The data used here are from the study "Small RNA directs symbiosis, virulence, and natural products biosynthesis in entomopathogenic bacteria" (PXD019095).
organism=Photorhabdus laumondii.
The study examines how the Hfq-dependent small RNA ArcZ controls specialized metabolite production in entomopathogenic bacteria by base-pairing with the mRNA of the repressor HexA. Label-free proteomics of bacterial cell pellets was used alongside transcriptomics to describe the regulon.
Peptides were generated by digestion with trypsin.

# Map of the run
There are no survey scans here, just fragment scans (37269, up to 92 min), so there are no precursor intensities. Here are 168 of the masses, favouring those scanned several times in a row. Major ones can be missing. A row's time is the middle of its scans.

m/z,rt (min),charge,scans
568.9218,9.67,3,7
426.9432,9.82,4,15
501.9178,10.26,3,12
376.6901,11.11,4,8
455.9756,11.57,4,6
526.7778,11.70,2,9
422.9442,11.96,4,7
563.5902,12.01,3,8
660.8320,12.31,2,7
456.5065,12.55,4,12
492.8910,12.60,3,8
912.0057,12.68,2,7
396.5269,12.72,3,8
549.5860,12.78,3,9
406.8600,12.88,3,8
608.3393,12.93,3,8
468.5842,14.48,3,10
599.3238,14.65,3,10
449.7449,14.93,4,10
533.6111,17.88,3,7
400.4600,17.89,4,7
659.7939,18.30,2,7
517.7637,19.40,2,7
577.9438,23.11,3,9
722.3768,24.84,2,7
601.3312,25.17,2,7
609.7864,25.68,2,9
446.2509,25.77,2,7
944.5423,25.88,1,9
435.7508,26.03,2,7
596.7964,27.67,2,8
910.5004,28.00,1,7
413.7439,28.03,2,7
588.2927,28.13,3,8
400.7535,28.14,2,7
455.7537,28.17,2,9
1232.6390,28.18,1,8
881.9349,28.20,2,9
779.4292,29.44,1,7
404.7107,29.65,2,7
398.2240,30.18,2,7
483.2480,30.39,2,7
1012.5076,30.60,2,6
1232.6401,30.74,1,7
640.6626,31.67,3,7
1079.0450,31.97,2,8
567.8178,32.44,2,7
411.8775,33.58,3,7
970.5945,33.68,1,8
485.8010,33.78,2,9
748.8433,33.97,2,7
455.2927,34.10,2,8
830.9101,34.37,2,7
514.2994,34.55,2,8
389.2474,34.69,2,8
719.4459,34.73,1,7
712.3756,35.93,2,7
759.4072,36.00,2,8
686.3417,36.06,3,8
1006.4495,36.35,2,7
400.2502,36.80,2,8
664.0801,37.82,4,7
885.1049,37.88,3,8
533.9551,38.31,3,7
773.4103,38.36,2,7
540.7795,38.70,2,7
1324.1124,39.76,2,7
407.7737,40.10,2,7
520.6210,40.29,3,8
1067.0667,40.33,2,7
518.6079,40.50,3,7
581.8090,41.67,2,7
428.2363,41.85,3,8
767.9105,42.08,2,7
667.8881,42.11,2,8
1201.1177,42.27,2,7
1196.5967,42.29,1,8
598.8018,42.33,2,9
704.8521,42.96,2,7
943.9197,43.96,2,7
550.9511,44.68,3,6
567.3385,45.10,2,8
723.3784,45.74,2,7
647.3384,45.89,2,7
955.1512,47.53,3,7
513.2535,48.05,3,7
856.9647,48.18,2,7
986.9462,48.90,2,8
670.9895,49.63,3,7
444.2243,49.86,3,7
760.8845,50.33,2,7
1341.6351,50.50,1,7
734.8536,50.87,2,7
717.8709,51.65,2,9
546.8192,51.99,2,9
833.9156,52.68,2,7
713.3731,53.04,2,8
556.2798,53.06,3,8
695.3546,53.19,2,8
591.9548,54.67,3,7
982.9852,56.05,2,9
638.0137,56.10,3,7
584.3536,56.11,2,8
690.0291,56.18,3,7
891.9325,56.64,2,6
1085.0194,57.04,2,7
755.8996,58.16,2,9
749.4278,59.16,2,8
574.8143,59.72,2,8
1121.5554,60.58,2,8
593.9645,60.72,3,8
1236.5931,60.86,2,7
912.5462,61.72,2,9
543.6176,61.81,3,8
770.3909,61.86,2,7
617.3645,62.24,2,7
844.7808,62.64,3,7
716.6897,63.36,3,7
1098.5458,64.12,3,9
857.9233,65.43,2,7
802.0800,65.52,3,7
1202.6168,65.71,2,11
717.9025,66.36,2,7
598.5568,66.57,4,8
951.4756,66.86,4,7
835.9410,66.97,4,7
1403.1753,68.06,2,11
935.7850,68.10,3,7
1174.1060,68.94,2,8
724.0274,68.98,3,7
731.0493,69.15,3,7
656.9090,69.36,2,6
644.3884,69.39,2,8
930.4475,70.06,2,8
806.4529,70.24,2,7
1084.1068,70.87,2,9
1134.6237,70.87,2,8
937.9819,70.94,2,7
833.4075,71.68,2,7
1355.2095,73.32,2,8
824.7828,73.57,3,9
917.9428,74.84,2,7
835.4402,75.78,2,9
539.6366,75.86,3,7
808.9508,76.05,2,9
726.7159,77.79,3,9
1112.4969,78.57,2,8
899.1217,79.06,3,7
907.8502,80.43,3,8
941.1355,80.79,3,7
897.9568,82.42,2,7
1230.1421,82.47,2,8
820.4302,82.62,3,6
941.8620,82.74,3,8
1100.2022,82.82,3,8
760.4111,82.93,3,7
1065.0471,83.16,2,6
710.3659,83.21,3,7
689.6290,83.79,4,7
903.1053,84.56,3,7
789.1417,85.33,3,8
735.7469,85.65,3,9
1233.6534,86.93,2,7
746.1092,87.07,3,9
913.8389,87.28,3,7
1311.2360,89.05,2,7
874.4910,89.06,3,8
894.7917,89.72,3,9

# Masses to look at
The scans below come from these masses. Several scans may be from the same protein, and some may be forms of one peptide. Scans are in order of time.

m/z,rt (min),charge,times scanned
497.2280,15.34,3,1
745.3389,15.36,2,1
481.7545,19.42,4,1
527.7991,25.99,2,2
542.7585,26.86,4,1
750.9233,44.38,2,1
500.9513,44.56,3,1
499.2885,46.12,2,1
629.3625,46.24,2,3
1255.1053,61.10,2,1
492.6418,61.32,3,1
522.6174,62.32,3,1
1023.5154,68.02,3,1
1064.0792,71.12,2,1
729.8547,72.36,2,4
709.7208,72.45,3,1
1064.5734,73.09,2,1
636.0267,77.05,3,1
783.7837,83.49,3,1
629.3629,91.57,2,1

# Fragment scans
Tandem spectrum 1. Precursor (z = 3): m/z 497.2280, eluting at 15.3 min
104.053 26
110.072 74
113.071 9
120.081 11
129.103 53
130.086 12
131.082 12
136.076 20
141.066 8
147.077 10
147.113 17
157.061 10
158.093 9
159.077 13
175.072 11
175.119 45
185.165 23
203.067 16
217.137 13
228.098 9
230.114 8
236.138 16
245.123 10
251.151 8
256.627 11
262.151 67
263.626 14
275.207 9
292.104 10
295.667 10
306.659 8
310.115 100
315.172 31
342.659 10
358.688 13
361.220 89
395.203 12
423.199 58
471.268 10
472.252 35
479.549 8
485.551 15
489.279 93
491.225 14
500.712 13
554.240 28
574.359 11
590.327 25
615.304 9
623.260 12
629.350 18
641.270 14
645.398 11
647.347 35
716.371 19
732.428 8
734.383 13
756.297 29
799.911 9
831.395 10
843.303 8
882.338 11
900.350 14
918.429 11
What each peak is: 175.119 y1, 262.151 y2, 361.220 y3, 489.279 y4, 590.327 y5, 295.667 y5^2, 647.347 y6, 734.383 y7, 310.115 b3, 423.199 b4, 554.240 b5, 641.270 b6, 756.297 b7, 900.350 b9, 158.093 y1-NH3, 245.123 y2-NH3, 471.268 y4-H2O, 472.252 y4-NH3, 236.138 y4-H2O^2, 315.172 y6-H2O^2, 716.371 y7-H2O, 358.688 y7-H2O^2, 831.395 y8-H2O, 918.429 y9-H2O, 292.104 b3-H2O, 623.260 b6-H2O, 882.338 b9-H2O, 395.203 a4, 491.225 p-H2O^3, 131.082 GT-CO internal, 141.066 GT-H2O internal, 159.077 GT internal, 175.072 SD-CO internal, 203.067 SD internal, 230.114 TQ internal, 251.151 HI internal, 104.053 immonium M, 110.072 immonium H
Sequence: DGHIMSDSGTQVSR
P(correct): 99%

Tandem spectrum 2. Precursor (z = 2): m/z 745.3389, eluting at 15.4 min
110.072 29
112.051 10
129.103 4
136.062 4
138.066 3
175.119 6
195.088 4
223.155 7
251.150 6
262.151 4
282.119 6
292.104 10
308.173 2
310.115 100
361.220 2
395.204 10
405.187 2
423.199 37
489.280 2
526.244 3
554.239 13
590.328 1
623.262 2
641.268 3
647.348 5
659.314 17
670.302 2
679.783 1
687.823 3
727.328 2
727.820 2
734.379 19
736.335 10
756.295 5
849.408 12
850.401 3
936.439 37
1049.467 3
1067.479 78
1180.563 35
The same neutral mass as scan 1, in a different charge state and at about the same time. The peaks in common include scan 1's b7, y1, y2, y3, y4, y5, y6 and y7.
What each peak is: 175.119 y1, 262.151 y2, 361.220 y3, 489.280 y4, 590.328 y5, 647.348 y6, 734.379 y7, 849.408 y8, 936.439 y9, 1067.479 y10, 1180.563 y11, 659.314 y12^2, 687.823 y13^2, 310.115 b3, 423.199 b4, 554.239 b5, 641.268 b6, 756.295 b7, 1049.467 y10-H2O, 292.104 b3-H2O, 405.187 b4-H2O, 623.262 b6-H2O, 282.119 a3, 395.204 a4, 526.244 a5, 736.335 p-H2O^2, 195.088 GH internal, 223.155 HI-CO internal, 251.150 HI internal, 308.173 GHI internal, 110.072 immonium H, 850.401 y8 13C
Sequence: DGHIMSDSGTQVSR
P(correct): 99%

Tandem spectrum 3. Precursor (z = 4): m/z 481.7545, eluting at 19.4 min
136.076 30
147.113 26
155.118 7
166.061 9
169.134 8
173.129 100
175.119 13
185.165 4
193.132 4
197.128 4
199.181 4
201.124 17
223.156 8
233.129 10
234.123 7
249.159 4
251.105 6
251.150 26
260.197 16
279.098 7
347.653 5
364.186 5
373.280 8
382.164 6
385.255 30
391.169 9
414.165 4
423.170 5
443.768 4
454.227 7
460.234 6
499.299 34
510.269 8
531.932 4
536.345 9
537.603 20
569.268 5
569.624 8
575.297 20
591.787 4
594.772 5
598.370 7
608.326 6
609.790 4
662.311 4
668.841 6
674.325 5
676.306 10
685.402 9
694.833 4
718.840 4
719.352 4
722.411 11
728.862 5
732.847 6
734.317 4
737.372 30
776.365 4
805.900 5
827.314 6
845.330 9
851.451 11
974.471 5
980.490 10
What each peak is: 147.113 y1, 260.197 y2, 373.280 y3, 536.345 y4, 722.411 y6, 851.451 y7, 980.490 y8, 668.841 y11^2, 737.372 y12^2, 805.900 y13^2, 537.603 y13^3, 575.297 y14^3, 608.326 y15^3, 201.124 b2, 694.833 b12^2, 776.365 b13^2, 728.862 y12-NH3^2, 173.129 a2, 223.156 LH-CO internal, 251.150 LH internal, 136.076 immonium Y
Sequence: TVLHHNNKEEGEYLLK
P(correct): 99%
Apparently also in the isolation window: M[+15.9949]LAHC[+57.0215]ESVNPIR, 3+, precursor 481.57. Ions: 175.119 y1, 385.255 y3, 499.299 y4, 598.370 y5, 685.402 y6, 845.330 b7, 974.471 y8

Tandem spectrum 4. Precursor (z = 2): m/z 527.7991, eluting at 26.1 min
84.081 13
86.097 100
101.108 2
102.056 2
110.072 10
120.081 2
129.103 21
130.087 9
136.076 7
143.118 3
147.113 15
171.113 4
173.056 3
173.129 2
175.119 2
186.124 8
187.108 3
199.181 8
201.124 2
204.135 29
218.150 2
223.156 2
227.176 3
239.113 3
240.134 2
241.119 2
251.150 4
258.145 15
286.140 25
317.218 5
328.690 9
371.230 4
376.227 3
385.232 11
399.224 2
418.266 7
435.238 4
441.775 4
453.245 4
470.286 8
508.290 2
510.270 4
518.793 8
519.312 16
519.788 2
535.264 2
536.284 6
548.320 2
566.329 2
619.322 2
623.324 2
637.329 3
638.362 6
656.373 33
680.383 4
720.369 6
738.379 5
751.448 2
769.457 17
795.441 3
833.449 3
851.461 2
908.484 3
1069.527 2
What each peak is: nothing assigned
Sequence: none found

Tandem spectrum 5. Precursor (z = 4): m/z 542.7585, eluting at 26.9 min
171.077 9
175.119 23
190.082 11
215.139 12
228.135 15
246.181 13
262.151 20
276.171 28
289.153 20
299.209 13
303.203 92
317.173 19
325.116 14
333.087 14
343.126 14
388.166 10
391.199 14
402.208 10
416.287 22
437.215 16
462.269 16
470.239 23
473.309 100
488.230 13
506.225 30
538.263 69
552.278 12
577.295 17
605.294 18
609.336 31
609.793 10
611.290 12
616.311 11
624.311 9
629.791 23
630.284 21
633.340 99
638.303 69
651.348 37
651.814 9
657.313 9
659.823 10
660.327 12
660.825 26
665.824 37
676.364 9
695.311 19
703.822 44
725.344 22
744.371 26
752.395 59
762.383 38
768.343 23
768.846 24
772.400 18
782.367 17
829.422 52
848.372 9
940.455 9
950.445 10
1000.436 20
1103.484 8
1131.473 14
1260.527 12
What each peak is: 246.181 y2, 303.203 y3, 416.287 y4, 473.309 y5, 633.340 y6, 317.173 y6^2, 762.383 y7, 950.445 y9, 660.327 y12^2, 276.171 b2, 391.199 b3, 506.225 b4, 605.294 b5, 848.372 b7, 552.278 b9^2, 616.311 y6-NH3, 744.371 y7-H2O, 651.814 y12-NH3^2, 577.295 a5, 228.135 GIG internal, 388.166 C[+57.0215]GIG internal, 660.825 y12^2 13C
Sequence: FKDDVNEVRNGMEC[+57.0215]GIGVK selected as M+1
P(correct): 90%

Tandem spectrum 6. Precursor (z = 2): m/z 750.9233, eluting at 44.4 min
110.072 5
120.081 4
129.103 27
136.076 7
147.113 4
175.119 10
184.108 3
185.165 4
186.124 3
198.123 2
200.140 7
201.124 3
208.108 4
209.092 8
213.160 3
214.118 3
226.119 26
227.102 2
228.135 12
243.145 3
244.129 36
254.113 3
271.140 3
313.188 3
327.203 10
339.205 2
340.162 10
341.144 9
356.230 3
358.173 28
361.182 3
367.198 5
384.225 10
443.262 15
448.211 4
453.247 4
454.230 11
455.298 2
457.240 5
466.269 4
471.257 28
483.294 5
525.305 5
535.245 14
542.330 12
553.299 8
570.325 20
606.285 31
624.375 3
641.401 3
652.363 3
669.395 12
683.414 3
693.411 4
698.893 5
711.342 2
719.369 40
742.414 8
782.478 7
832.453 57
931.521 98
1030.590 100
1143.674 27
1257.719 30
What each peak is: 175.119 y1, 361.182 y3, 448.211 y4, 535.245 y5, 606.285 y6, 719.369 y7, 832.453 y8, 931.521 y9, 466.269 y9^2, 1030.590 y10, 1143.674 y11, 1257.719 y12, 693.411 y13^2, 244.129 b2, 358.173 b3, 471.257 b4, 570.325 b5, 669.395 b6, 782.478 b7, 226.119 b2-H2O, 227.102 b2-NH3, 340.162 b3-H2O, 341.144 b3-NH3, 453.247 b4-H2O, 454.230 b4-NH3, 553.299 b5-NH3, 652.363 b6-NH3, 443.262 a4, 542.330 a5, 641.401 a6, 742.414 p-NH3^2, 185.165 IV-CO internal, 200.140 NI-CO internal, 213.160 IV internal, 228.135 NI internal, 243.145 KN internal, 327.203 NIV internal, 356.230 KNI internal, 455.298 KNIV internal
Sequence: DKNIVVILASSGER
P(correct): 99%

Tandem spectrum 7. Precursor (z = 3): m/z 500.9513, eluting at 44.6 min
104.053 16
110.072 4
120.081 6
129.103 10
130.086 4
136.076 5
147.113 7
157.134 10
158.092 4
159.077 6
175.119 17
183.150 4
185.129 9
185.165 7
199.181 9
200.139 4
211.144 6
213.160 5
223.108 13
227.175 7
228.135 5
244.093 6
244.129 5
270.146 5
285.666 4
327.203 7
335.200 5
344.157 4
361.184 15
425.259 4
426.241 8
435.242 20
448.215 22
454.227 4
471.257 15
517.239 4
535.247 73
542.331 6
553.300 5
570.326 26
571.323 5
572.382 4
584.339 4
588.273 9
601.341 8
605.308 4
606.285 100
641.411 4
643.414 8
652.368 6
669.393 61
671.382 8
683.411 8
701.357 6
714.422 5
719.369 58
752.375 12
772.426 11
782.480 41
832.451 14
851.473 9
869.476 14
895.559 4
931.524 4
The same neutral mass as scan 6, in a different charge state and at about the same time. Shared peaks include that scan's y1, y3, y4, y5, y6, y7, y8 and y9.
What each peak is: 175.119 y1, 361.184 y3, 448.215 y4, 535.247 y5, 606.285 y6, 719.369 y7, 832.451 y8, 931.524 y9, 244.129 b2, 471.257 b4, 570.326 b5, 285.666 b5^2, 669.393 b6, 335.200 b6^2, 782.480 b7, 895.559 b8, 158.092 y1-NH3, 344.157 y3-NH3, 517.239 y5-H2O, 588.273 y6-H2O, 701.357 y7-H2O, 454.227 b4-NH3, 553.300 b5-NH3, 652.368 b6-NH3, 542.331 a5, 157.134 LA-CO internal, 159.077 AS internal, 185.129 LA internal, 185.165 IV-CO internal, 199.181 IL-CO internal, 200.139 NI-CO internal, 213.160 IV internal, 227.175 IL internal, 228.135 NI internal, 327.203 NIV internal, 571.323 b5 13C
Sequence: DKNIVVILASSGER
P(correct): 98%

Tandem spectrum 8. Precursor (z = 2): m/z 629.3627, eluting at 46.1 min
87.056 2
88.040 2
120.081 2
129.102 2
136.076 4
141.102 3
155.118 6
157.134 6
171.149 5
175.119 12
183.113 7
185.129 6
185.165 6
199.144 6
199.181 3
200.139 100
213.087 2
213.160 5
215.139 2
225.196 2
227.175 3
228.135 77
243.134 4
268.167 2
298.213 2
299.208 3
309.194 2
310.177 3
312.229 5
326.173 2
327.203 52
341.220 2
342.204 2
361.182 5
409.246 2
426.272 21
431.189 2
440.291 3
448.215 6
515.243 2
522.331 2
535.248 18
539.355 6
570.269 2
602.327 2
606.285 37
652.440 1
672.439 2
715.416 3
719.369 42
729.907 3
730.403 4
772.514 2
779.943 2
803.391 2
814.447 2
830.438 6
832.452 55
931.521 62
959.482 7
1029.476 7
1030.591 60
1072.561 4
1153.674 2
Compared with scan 6, the neutral mass is about 243.12 Da lighter. The peaks in common include that scan's y3, y4, y5, y6, y7, y8, y9 and y10. Shifted by that mass: scan 6's b4 to 228.135 (b2 here), b5 to 327.203 (b3 here), b6 to 426.272 (b4 here), b7 to 539.355 (b5 here).
What each peak is: 175.119 y1, 361.182 y3, 448.215 y4, 535.248 y5, 606.285 y6, 719.369 y7, 832.452 y8, 931.521 y9, 1030.591 y10, 228.135 b2, 327.203 b3, 426.272 b4, 539.355 b5, 652.440 b6, 431.189 y4-NH3, 814.447 y8-H2O, 309.194 b3-H2O, 310.177 b3-NH3, 409.246 b4-NH3, 522.331 b5-NH3, 87.056 a1, 200.139 a2, 299.208 a3, 157.134 LA-CO internal, 171.149 VV-CO internal, 185.129 LA internal, 185.165 IV-CO internal, 199.144 VV internal, 199.181 IL-CO internal, 213.160 IV internal, 227.175 IL internal, 298.213 ILA internal, 312.229 IVV internal
Sequence: NIVVILASSGER
P(correct): 99%

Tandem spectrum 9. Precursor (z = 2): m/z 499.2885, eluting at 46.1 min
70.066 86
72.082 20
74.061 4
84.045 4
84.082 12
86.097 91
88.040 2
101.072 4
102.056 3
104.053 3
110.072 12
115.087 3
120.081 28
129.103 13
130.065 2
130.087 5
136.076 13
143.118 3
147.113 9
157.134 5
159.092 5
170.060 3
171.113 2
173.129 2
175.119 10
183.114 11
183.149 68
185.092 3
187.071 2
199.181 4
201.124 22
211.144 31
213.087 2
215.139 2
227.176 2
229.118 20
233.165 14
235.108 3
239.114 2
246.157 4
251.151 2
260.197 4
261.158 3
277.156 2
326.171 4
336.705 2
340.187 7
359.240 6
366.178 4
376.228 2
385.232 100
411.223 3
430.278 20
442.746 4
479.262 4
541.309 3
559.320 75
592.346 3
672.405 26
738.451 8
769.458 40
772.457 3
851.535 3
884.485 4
What each peak is: 175.119 y1, 246.157 y2, 359.240 y3, 430.278 y4, 559.320 y5, 672.405 y6, 336.705 y6^2, 769.458 y7, 385.232 y7^2, 884.485 y8, 442.746 y8^2, 229.118 b2, 326.171 b3, 541.309 y5-H2O, 376.228 y7-H2O^2, 201.124 a2, 183.149 PI-CO internal, 185.092 DP-CO internal, 211.144 PI internal, 213.087 DP internal, 340.187 PIE internal, 411.223 PIEA internal, 70.066 immonium P, 84.045 immonium E-H2O, 86.097 immonium L/I, 88.040 immonium D, 102.056 immonium E
Sequence: LDPIEALAR
P(correct): 99%

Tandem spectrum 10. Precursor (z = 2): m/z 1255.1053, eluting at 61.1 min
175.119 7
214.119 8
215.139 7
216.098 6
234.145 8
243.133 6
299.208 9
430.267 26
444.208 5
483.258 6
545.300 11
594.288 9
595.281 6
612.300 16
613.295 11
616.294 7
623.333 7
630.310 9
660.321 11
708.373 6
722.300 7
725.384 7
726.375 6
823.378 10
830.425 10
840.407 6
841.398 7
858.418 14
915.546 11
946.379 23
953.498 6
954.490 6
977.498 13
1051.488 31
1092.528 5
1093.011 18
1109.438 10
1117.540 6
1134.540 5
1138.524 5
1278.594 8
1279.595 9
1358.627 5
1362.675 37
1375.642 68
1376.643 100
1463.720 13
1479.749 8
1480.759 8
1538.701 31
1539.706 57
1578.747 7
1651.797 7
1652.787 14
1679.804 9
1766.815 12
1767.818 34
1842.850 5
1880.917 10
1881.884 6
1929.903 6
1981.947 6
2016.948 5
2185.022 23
What each peak is: 234.145 y2, 430.267 y4, 545.300 y5, 660.321 y6, 830.425 y8, 977.498 y9, 1092.528 y10, 1278.594 y12, 1375.642 y13, 1538.701 y14, 1651.797 y15, 1766.815 y16, 243.133 b2, 630.310 b6, 858.418 b8, 1679.804 b15, 1358.627 y13-NH3, 612.300 b6-H2O, 613.295 b6-NH3, 725.384 b7-H2O, 726.375 b7-NH3, 840.407 b8-H2O, 841.398 b8-NH3, 953.498 b9-H2O, 954.490 b9-NH3, 1117.540 b10-NH3, 215.139 a2, 444.208 NTID internal, 1279.595 y12 13C, 1376.643 y13 13C, 1539.706 y14 13C, 1652.787 y15 13C
Sequence: EIATNTIDIYPGEDFGIDDPVSK
P(correct): 99%

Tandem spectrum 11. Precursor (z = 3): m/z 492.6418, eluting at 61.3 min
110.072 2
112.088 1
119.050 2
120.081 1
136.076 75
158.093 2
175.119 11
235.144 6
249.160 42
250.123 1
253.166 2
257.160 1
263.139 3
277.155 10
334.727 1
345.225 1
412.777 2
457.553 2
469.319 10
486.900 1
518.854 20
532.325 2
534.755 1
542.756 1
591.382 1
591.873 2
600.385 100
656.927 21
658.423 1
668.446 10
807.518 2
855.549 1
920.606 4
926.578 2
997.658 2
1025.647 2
What each peak is: 175.119 y1, 345.225 y3, 668.446 y6, 334.727 y6^2, 412.777 y7^2, 469.319 y8^2, 518.854 y9^2, 600.385 y10^2, 656.927 y11^2, 277.155 b2, 158.093 y1-NH3, 257.160 y2-NH3, 807.518 y7-NH3, 920.606 y8-NH3, 591.873 y10-NH3^2, 249.160 a2, 235.144 YV-CO internal, 263.139 YV internal, 532.325 YVLR internal, 112.088 immonium R-NH3, 136.076 immonium Y
Sequence: YLYVLRPLLAVR
P(correct): 99%

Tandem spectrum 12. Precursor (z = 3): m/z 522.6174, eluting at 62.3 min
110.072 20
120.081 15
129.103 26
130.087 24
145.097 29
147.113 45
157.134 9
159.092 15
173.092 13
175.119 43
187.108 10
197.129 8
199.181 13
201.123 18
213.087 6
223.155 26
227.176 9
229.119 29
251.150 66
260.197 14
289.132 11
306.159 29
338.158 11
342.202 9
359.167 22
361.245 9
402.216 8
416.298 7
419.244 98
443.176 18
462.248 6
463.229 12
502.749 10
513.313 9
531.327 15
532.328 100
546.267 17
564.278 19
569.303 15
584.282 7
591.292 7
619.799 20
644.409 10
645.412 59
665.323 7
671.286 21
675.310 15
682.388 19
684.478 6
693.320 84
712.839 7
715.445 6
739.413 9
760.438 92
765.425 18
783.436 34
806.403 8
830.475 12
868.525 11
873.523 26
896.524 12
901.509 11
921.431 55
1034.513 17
What each peak is: 175.119 y1, 306.159 y2, 419.244 y3, 532.328 y4, 645.412 y5, 760.438 y6, 873.523 y7, 251.150 b2, 463.229 b4, 564.278 b5, 693.320 b6, 806.403 b7, 921.431 b8, 1034.513 b9, 289.132 y2-NH3, 402.216 y3-NH3, 546.267 b5-H2O, 675.310 b6-H2O, 338.158 b6-H2O^2, 223.155 a2, 665.323 a6, 199.181 LL-CO internal, 201.123 LD-CO internal, 213.087 PD internal, 227.176 LL internal, 229.119 LD internal, 342.202 LDL internal, 443.176 PDTE internal, 671.286 PDTELD internal, 110.072 immonium H
Sequence: HLPDTELDLLLMR
P(correct): 99%

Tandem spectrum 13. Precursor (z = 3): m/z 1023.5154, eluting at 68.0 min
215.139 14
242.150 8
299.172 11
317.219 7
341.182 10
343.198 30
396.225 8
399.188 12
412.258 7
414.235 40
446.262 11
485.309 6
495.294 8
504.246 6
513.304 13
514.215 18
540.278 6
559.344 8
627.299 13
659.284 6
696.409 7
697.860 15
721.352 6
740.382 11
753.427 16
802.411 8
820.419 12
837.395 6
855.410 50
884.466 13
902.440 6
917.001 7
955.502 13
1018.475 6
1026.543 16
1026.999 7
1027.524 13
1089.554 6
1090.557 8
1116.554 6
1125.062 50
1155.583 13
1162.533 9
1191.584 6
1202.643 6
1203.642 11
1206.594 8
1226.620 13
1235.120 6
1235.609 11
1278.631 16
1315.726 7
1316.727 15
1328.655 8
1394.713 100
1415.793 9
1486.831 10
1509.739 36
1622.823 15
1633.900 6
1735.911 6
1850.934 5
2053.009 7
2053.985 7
What each peak is: nothing assigned
Sequence: none found

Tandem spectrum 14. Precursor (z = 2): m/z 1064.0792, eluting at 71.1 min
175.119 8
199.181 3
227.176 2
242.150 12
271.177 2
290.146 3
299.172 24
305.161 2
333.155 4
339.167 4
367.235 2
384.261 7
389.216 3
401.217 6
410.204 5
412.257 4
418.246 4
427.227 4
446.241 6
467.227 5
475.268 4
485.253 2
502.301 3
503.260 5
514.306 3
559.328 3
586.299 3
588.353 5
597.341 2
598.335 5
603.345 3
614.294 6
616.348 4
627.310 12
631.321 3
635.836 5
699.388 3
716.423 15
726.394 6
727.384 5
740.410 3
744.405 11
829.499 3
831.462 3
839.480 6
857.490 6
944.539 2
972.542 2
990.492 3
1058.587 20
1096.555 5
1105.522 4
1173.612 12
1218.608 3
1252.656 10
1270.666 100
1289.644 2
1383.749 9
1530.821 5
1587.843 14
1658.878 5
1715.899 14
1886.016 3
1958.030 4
What each peak is: 175.119 y1, 290.146 y2, 389.216 y3, 502.301 y4, 603.345 y5, 831.462 y7, 944.539 y8, 1058.587 y9, 1173.612 y10, 1270.666 y11, 635.836 y11^2, 1383.749 y12, 1530.821 y13, 1587.843 y14, 1658.878 y15, 1715.899 y16, 1886.016 y18, 242.150 b2, 299.172 b3, 412.257 b4, 597.341 b7, 744.405 b8, 857.490 b9, 1252.656 y11-H2O, 726.394 b8-H2O, 727.384 b8-NH3, 839.480 b9-H2O, 271.177 a3, 384.261 a4, 829.499 a9, 333.155 GAGF internal
Sequence: IQGIGAGFIPDNLDLTLVDR
P(correct): 99%

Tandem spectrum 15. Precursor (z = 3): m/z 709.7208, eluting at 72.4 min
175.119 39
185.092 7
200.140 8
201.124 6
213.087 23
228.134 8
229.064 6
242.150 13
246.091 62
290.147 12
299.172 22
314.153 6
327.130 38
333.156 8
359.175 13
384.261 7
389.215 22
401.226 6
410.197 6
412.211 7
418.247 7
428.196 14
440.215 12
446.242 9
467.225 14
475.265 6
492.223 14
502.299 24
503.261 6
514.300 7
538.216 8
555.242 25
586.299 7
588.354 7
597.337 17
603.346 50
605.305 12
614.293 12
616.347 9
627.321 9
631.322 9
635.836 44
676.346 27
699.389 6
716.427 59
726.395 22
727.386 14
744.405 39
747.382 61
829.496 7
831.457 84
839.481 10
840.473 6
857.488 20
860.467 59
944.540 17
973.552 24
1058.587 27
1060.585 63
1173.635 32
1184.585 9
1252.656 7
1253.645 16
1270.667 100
Same neutral mass as scan 14, at another charge. Shared peaks include scan 14's y3, y4, y5, y7, y8, y9, y11 and y11^2.
What each peak is: 175.119 y1, 290.147 y2, 389.215 y3, 502.299 y4, 603.346 y5, 716.427 y6, 831.457 y7, 944.540 y8, 1058.587 y9, 1270.667 y11, 635.836 y11^2, 242.150 b2, 299.172 b3, 597.337 b7, 744.405 b8, 857.488 b9, 1252.656 y11-H2O, 1253.645 y11-NH3, 627.321 y11-NH3^2, 726.395 b8-H2O, 839.481 b9-H2O, 829.496 a9, 185.092 PD-CO internal, 200.140 NL-CO internal, 213.087 PD internal, 228.134 NL internal, 327.130 PDN internal, 333.156 GAGF internal, 440.215 IPDN internal, 555.242 PDNLD internal, 727.386 b8-H2O 13C, 840.473 b9-H2O 13C
Sequence: IQGIGAGFIPDNLDLTLVDR
P(correct): 99%
Apparently also in the isolation window: MNISLIAALAMDR, 2+, precursor 709.88. Ions: 246.091 b2, 359.175 b3, 492.223 y4, 605.305 y5, 676.346 y6, 747.382 y7, 860.467 y8, 973.552 y9, 1060.585 y10

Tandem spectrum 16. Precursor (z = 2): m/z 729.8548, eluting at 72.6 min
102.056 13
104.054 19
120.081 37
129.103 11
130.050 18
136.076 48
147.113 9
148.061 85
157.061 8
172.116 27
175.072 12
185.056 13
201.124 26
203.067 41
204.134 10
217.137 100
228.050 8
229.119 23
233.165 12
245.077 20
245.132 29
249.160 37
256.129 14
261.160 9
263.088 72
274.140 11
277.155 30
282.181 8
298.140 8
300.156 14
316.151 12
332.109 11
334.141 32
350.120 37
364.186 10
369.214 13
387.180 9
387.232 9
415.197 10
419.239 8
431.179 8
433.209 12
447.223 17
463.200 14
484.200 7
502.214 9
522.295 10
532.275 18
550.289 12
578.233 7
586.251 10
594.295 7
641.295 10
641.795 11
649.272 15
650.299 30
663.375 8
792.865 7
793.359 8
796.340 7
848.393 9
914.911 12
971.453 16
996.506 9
What each peak is: 148.061 y1, 263.088 y2, 350.120 y3, 463.200 y4, 578.233 y5, 649.272 y6, 796.340 y7, 277.155 b2, 364.186 b3, 550.289 b5, 663.375 b6, 996.506 b9, 130.050 y1-H2O, 245.077 y2-H2O, 332.109 y3-H2O, 433.209 b4-H2O, 532.275 b5-H2O, 249.160 a2, 522.295 a5, 157.061 SS-H2O internal, 175.072 SS internal, 185.056 SD-H2O internal, 201.124 LS internal, 203.067 SD internal, 229.119 DL internal, 233.165 LF-CO internal, 256.129 SSV-H2O internal, 261.160 LF internal, 274.140 SSV internal, 298.140 DLS-H2O internal, 300.156 ADL internal, 316.151 DLS internal, 334.141 FAD internal, 431.179 DLSD internal, 447.223 LFAD internal, 102.056 immonium E, 120.081 immonium F, 136.076 immonium Y
Sequence: YLSSVLFADLSDE
P(correct): 99%

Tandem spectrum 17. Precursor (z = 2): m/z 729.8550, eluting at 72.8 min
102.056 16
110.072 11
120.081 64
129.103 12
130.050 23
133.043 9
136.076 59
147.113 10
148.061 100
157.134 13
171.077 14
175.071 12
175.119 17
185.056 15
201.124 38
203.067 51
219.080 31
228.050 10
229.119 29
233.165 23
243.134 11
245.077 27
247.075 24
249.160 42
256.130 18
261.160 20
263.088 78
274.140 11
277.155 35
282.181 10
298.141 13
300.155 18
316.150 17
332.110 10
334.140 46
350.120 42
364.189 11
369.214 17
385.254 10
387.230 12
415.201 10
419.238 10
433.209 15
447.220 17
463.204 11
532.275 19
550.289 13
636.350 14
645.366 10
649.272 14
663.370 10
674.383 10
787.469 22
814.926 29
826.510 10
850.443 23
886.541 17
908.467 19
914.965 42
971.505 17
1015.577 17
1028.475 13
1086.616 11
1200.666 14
The same precursor as scan 16 and at about the same time. The peaks in common include that scan's b3, b5, b6, y1, y2, y3, y4 and y6.
What each peak is: 148.061 y1, 263.088 y2, 350.120 y3, 463.204 y4, 649.272 y6, 277.155 b2, 364.189 b3, 550.289 b5, 663.370 b6, 130.050 y1-H2O, 245.077 y2-H2O, 332.110 y3-H2O, 433.209 b4-H2O, 532.275 b5-H2O, 645.366 b6-H2O, 249.160 a2, 175.071 SS internal, 185.056 SD-H2O internal, 201.124 LS internal, 203.067 SD internal, 229.119 DL internal, 233.165 LF-CO internal, 256.130 SSV-H2O internal, 261.160 LF internal, 274.140 SSV internal, 298.141 DLS-H2O internal, 300.155 ADL internal, 316.150 DLS internal, 334.140 FAD internal, 387.230 LSSV internal, 447.220 LFAD internal, 102.056 immonium E, 120.081 immonium F, 136.076 immonium Y
Sequence: YLSSVLFADLSDE
P(correct): 99%

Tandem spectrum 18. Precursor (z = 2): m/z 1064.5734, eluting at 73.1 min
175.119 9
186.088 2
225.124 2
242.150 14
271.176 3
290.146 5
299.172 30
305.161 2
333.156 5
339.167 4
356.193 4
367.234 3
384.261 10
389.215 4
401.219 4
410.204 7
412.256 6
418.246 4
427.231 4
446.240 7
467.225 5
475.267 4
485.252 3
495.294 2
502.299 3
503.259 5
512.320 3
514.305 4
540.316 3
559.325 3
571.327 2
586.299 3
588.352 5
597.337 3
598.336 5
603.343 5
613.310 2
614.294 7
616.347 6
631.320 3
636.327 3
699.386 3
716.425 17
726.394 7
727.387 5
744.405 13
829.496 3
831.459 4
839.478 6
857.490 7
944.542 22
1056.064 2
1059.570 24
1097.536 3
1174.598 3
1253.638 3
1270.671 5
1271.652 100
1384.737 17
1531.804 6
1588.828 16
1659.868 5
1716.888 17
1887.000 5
Relative to scan 14, the neutral mass is about 0.99 Da heavier. Shared peaks include scan 14's b9, y1, y2, y3, y4, y5, y7 and y8. Shifted by that mass, divided by the ion's charge: that scan's y9 to 1059.570, y10 to 1174.598, y11 to 1271.652, y11^2 to 636.327, y12 to 1384.737.
What each peak is: 175.119 y1, 290.146 y2, 389.215 y3, 502.299 y4, 603.343 y5, 716.425 y6, 831.459 y7, 944.542 y8, 1059.570 y9, 1174.598 y10, 1271.652 y11, 636.327 y11^2, 1384.737 y12, 1531.804 y13, 1588.828 y14, 1659.868 y15, 1716.888 y16, 1887.000 y18, 242.150 b2, 299.172 b3, 412.256 b4, 540.316 b6, 597.337 b7, 744.405 b8, 857.490 b9, 1253.638 y11-H2O, 225.124 b2-NH3, 726.394 b8-H2O, 839.478 b9-H2O, 271.176 a3, 384.261 a4, 512.320 a6, 829.496 a9, 1056.064 p-NH3^2, 186.088 QG internal, 333.156 GAGF internal, 356.193 QGIG internal, 727.387 b8-H2O 13C
Sequence: IQGIGAGFIPDN[+0.9840]LDLTLVDR
P(correct): 99%

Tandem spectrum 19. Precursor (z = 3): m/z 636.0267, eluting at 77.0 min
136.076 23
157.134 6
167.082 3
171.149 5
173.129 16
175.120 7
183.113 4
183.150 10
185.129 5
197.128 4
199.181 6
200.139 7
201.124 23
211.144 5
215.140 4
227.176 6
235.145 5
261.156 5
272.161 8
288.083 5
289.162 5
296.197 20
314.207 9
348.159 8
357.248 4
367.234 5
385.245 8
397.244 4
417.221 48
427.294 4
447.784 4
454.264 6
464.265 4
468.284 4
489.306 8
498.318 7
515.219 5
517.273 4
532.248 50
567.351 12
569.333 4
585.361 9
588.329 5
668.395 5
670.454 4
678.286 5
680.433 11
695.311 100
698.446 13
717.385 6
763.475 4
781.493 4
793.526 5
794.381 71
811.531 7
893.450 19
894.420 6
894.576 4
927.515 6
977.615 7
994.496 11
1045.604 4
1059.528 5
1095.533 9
What each peak is: nothing assigned
Sequence: no reliable match

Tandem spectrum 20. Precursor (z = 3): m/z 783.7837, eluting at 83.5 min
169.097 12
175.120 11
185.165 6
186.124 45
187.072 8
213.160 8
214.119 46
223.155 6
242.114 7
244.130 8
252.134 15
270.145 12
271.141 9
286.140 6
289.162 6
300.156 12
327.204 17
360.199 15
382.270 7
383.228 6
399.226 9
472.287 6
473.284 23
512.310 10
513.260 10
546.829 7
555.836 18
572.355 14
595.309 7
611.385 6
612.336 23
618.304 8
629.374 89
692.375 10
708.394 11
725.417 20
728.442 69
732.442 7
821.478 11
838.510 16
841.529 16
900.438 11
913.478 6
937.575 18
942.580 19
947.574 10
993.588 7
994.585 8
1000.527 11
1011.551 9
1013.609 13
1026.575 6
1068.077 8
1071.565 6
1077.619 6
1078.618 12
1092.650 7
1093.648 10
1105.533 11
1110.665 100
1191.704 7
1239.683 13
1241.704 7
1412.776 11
What each peak is: 175.120 y1, 289.162 y2, 360.199 y3, 473.284 y4, 572.355 y5, 629.374 y6, 728.442 y7, 841.529 y8, 942.580 y9, 1013.609 y10, 1110.665 y11, 555.836 y11^2, 1241.704 y12, 1412.776 y14, 214.119 b2, 327.204 b3, 513.260 b5, 612.336 b6, 725.417 b7, 838.510 b8, 937.575 b9, 994.585 b10, 1239.683 b12, 1092.650 y11-H2O, 1093.648 y11-NH3, 546.829 y11-H2O^2, 595.309 b6-NH3, 708.394 b7-NH3, 821.478 b8-NH3, 186.124 a2, 169.097 PA internal, 185.165 VI-CO internal, 187.072 GE internal, 213.160 VI internal, 252.134 PAT-H2O internal, 270.145 PAT internal, 271.141 VGN internal, 286.140 GEV internal, 300.156 IGE internal, 383.228 PATI internal, 399.226 VIGE internal
Sequence: NVIGEVILVGNMPATIVGVIANR
P(correct): 99%

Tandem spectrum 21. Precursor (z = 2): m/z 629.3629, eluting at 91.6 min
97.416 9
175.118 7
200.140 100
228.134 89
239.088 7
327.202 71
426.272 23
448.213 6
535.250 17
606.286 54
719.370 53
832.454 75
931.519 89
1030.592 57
The same precursor as scan 8, but 46 min later. Shared peaks include scan 8's y1, y4, y5, y6, y7, y8, y9 and y10.
What each peak is: 175.118 y1, 448.213 y4, 535.250 y5, 606.286 y6, 719.370 y7, 832.454 y8, 931.519 y9, 1030.592 y10, 228.134 b2, 327.202 b3, 426.272 b4, 200.140 a2
Sequence: NIVVILASSGER
P(correct): 99%

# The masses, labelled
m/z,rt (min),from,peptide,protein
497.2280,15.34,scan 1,DGHIMSDSGTQVSR,macB
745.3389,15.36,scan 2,DGHIMSDSGTQVSR,macB
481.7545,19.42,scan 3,TVLHHNNKEEGEYLLK,Nucleotidyltransferase (A0A6L9JLK2)
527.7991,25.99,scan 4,unknown,-
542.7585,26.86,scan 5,FKDDVNEVRNGMEC[+57.0215]GIGVK selected as M+1,infB
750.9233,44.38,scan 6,DKNIVVILASSGER,cysK
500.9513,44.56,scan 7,DKNIVVILASSGER,cysK
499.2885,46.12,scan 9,LDPIEALAR,macB
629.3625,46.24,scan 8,NIVVILASSGER,cysK
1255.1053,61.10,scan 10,EIATNTIDIYPGEDFGIDDPVSK,macB
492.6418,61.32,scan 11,YLYVLRPLLAVR,Nucleotidyltransferase (A0A6L9JLK2)
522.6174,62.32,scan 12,HLPDTELDLLLMR,Nucleotidyltransferase (A0A6L9JLK2)
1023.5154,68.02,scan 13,unknown,-
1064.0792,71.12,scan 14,IQGIGAGFIPDNLDLTLVDR,cysK
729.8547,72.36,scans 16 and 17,YLSSVLFADLSDE,cysK
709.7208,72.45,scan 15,IQGIGAGFIPDNLDLTLVDR,cysK
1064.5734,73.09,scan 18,IQGIGAGFIPDN[+0.9840]LDLTLVDR,cysK
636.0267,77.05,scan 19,unknown,-
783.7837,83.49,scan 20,NVIGEVILVGNMPATIVGVIANR,macB
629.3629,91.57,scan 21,NIVVILASSGER,cysK

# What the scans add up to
- Scans 1, 2, 9, 10 and 20: 4 peptides of Macrolide export ATP-binding/permease protein MacB (macB, Q7N6F9). These scans cover residues 218-231, 305-327, 417-439 and 638-646 of its 647 residues.
- Scans 3, 11 and 12: 3 peptides of Nucleotidyltransferase (GPY51_15495, A0A6L9JLK2). These scans cover residues 161-172 and 246-274 of its 276 residues.
- Scans 6, 7, 8, 14, 15, 16, 17, 18 and 21: 4 peptides of Cysteine synthase (cysK, A0A6L9JIC4). These scans cover residues 226-245 and 291-317 of its 317 residues.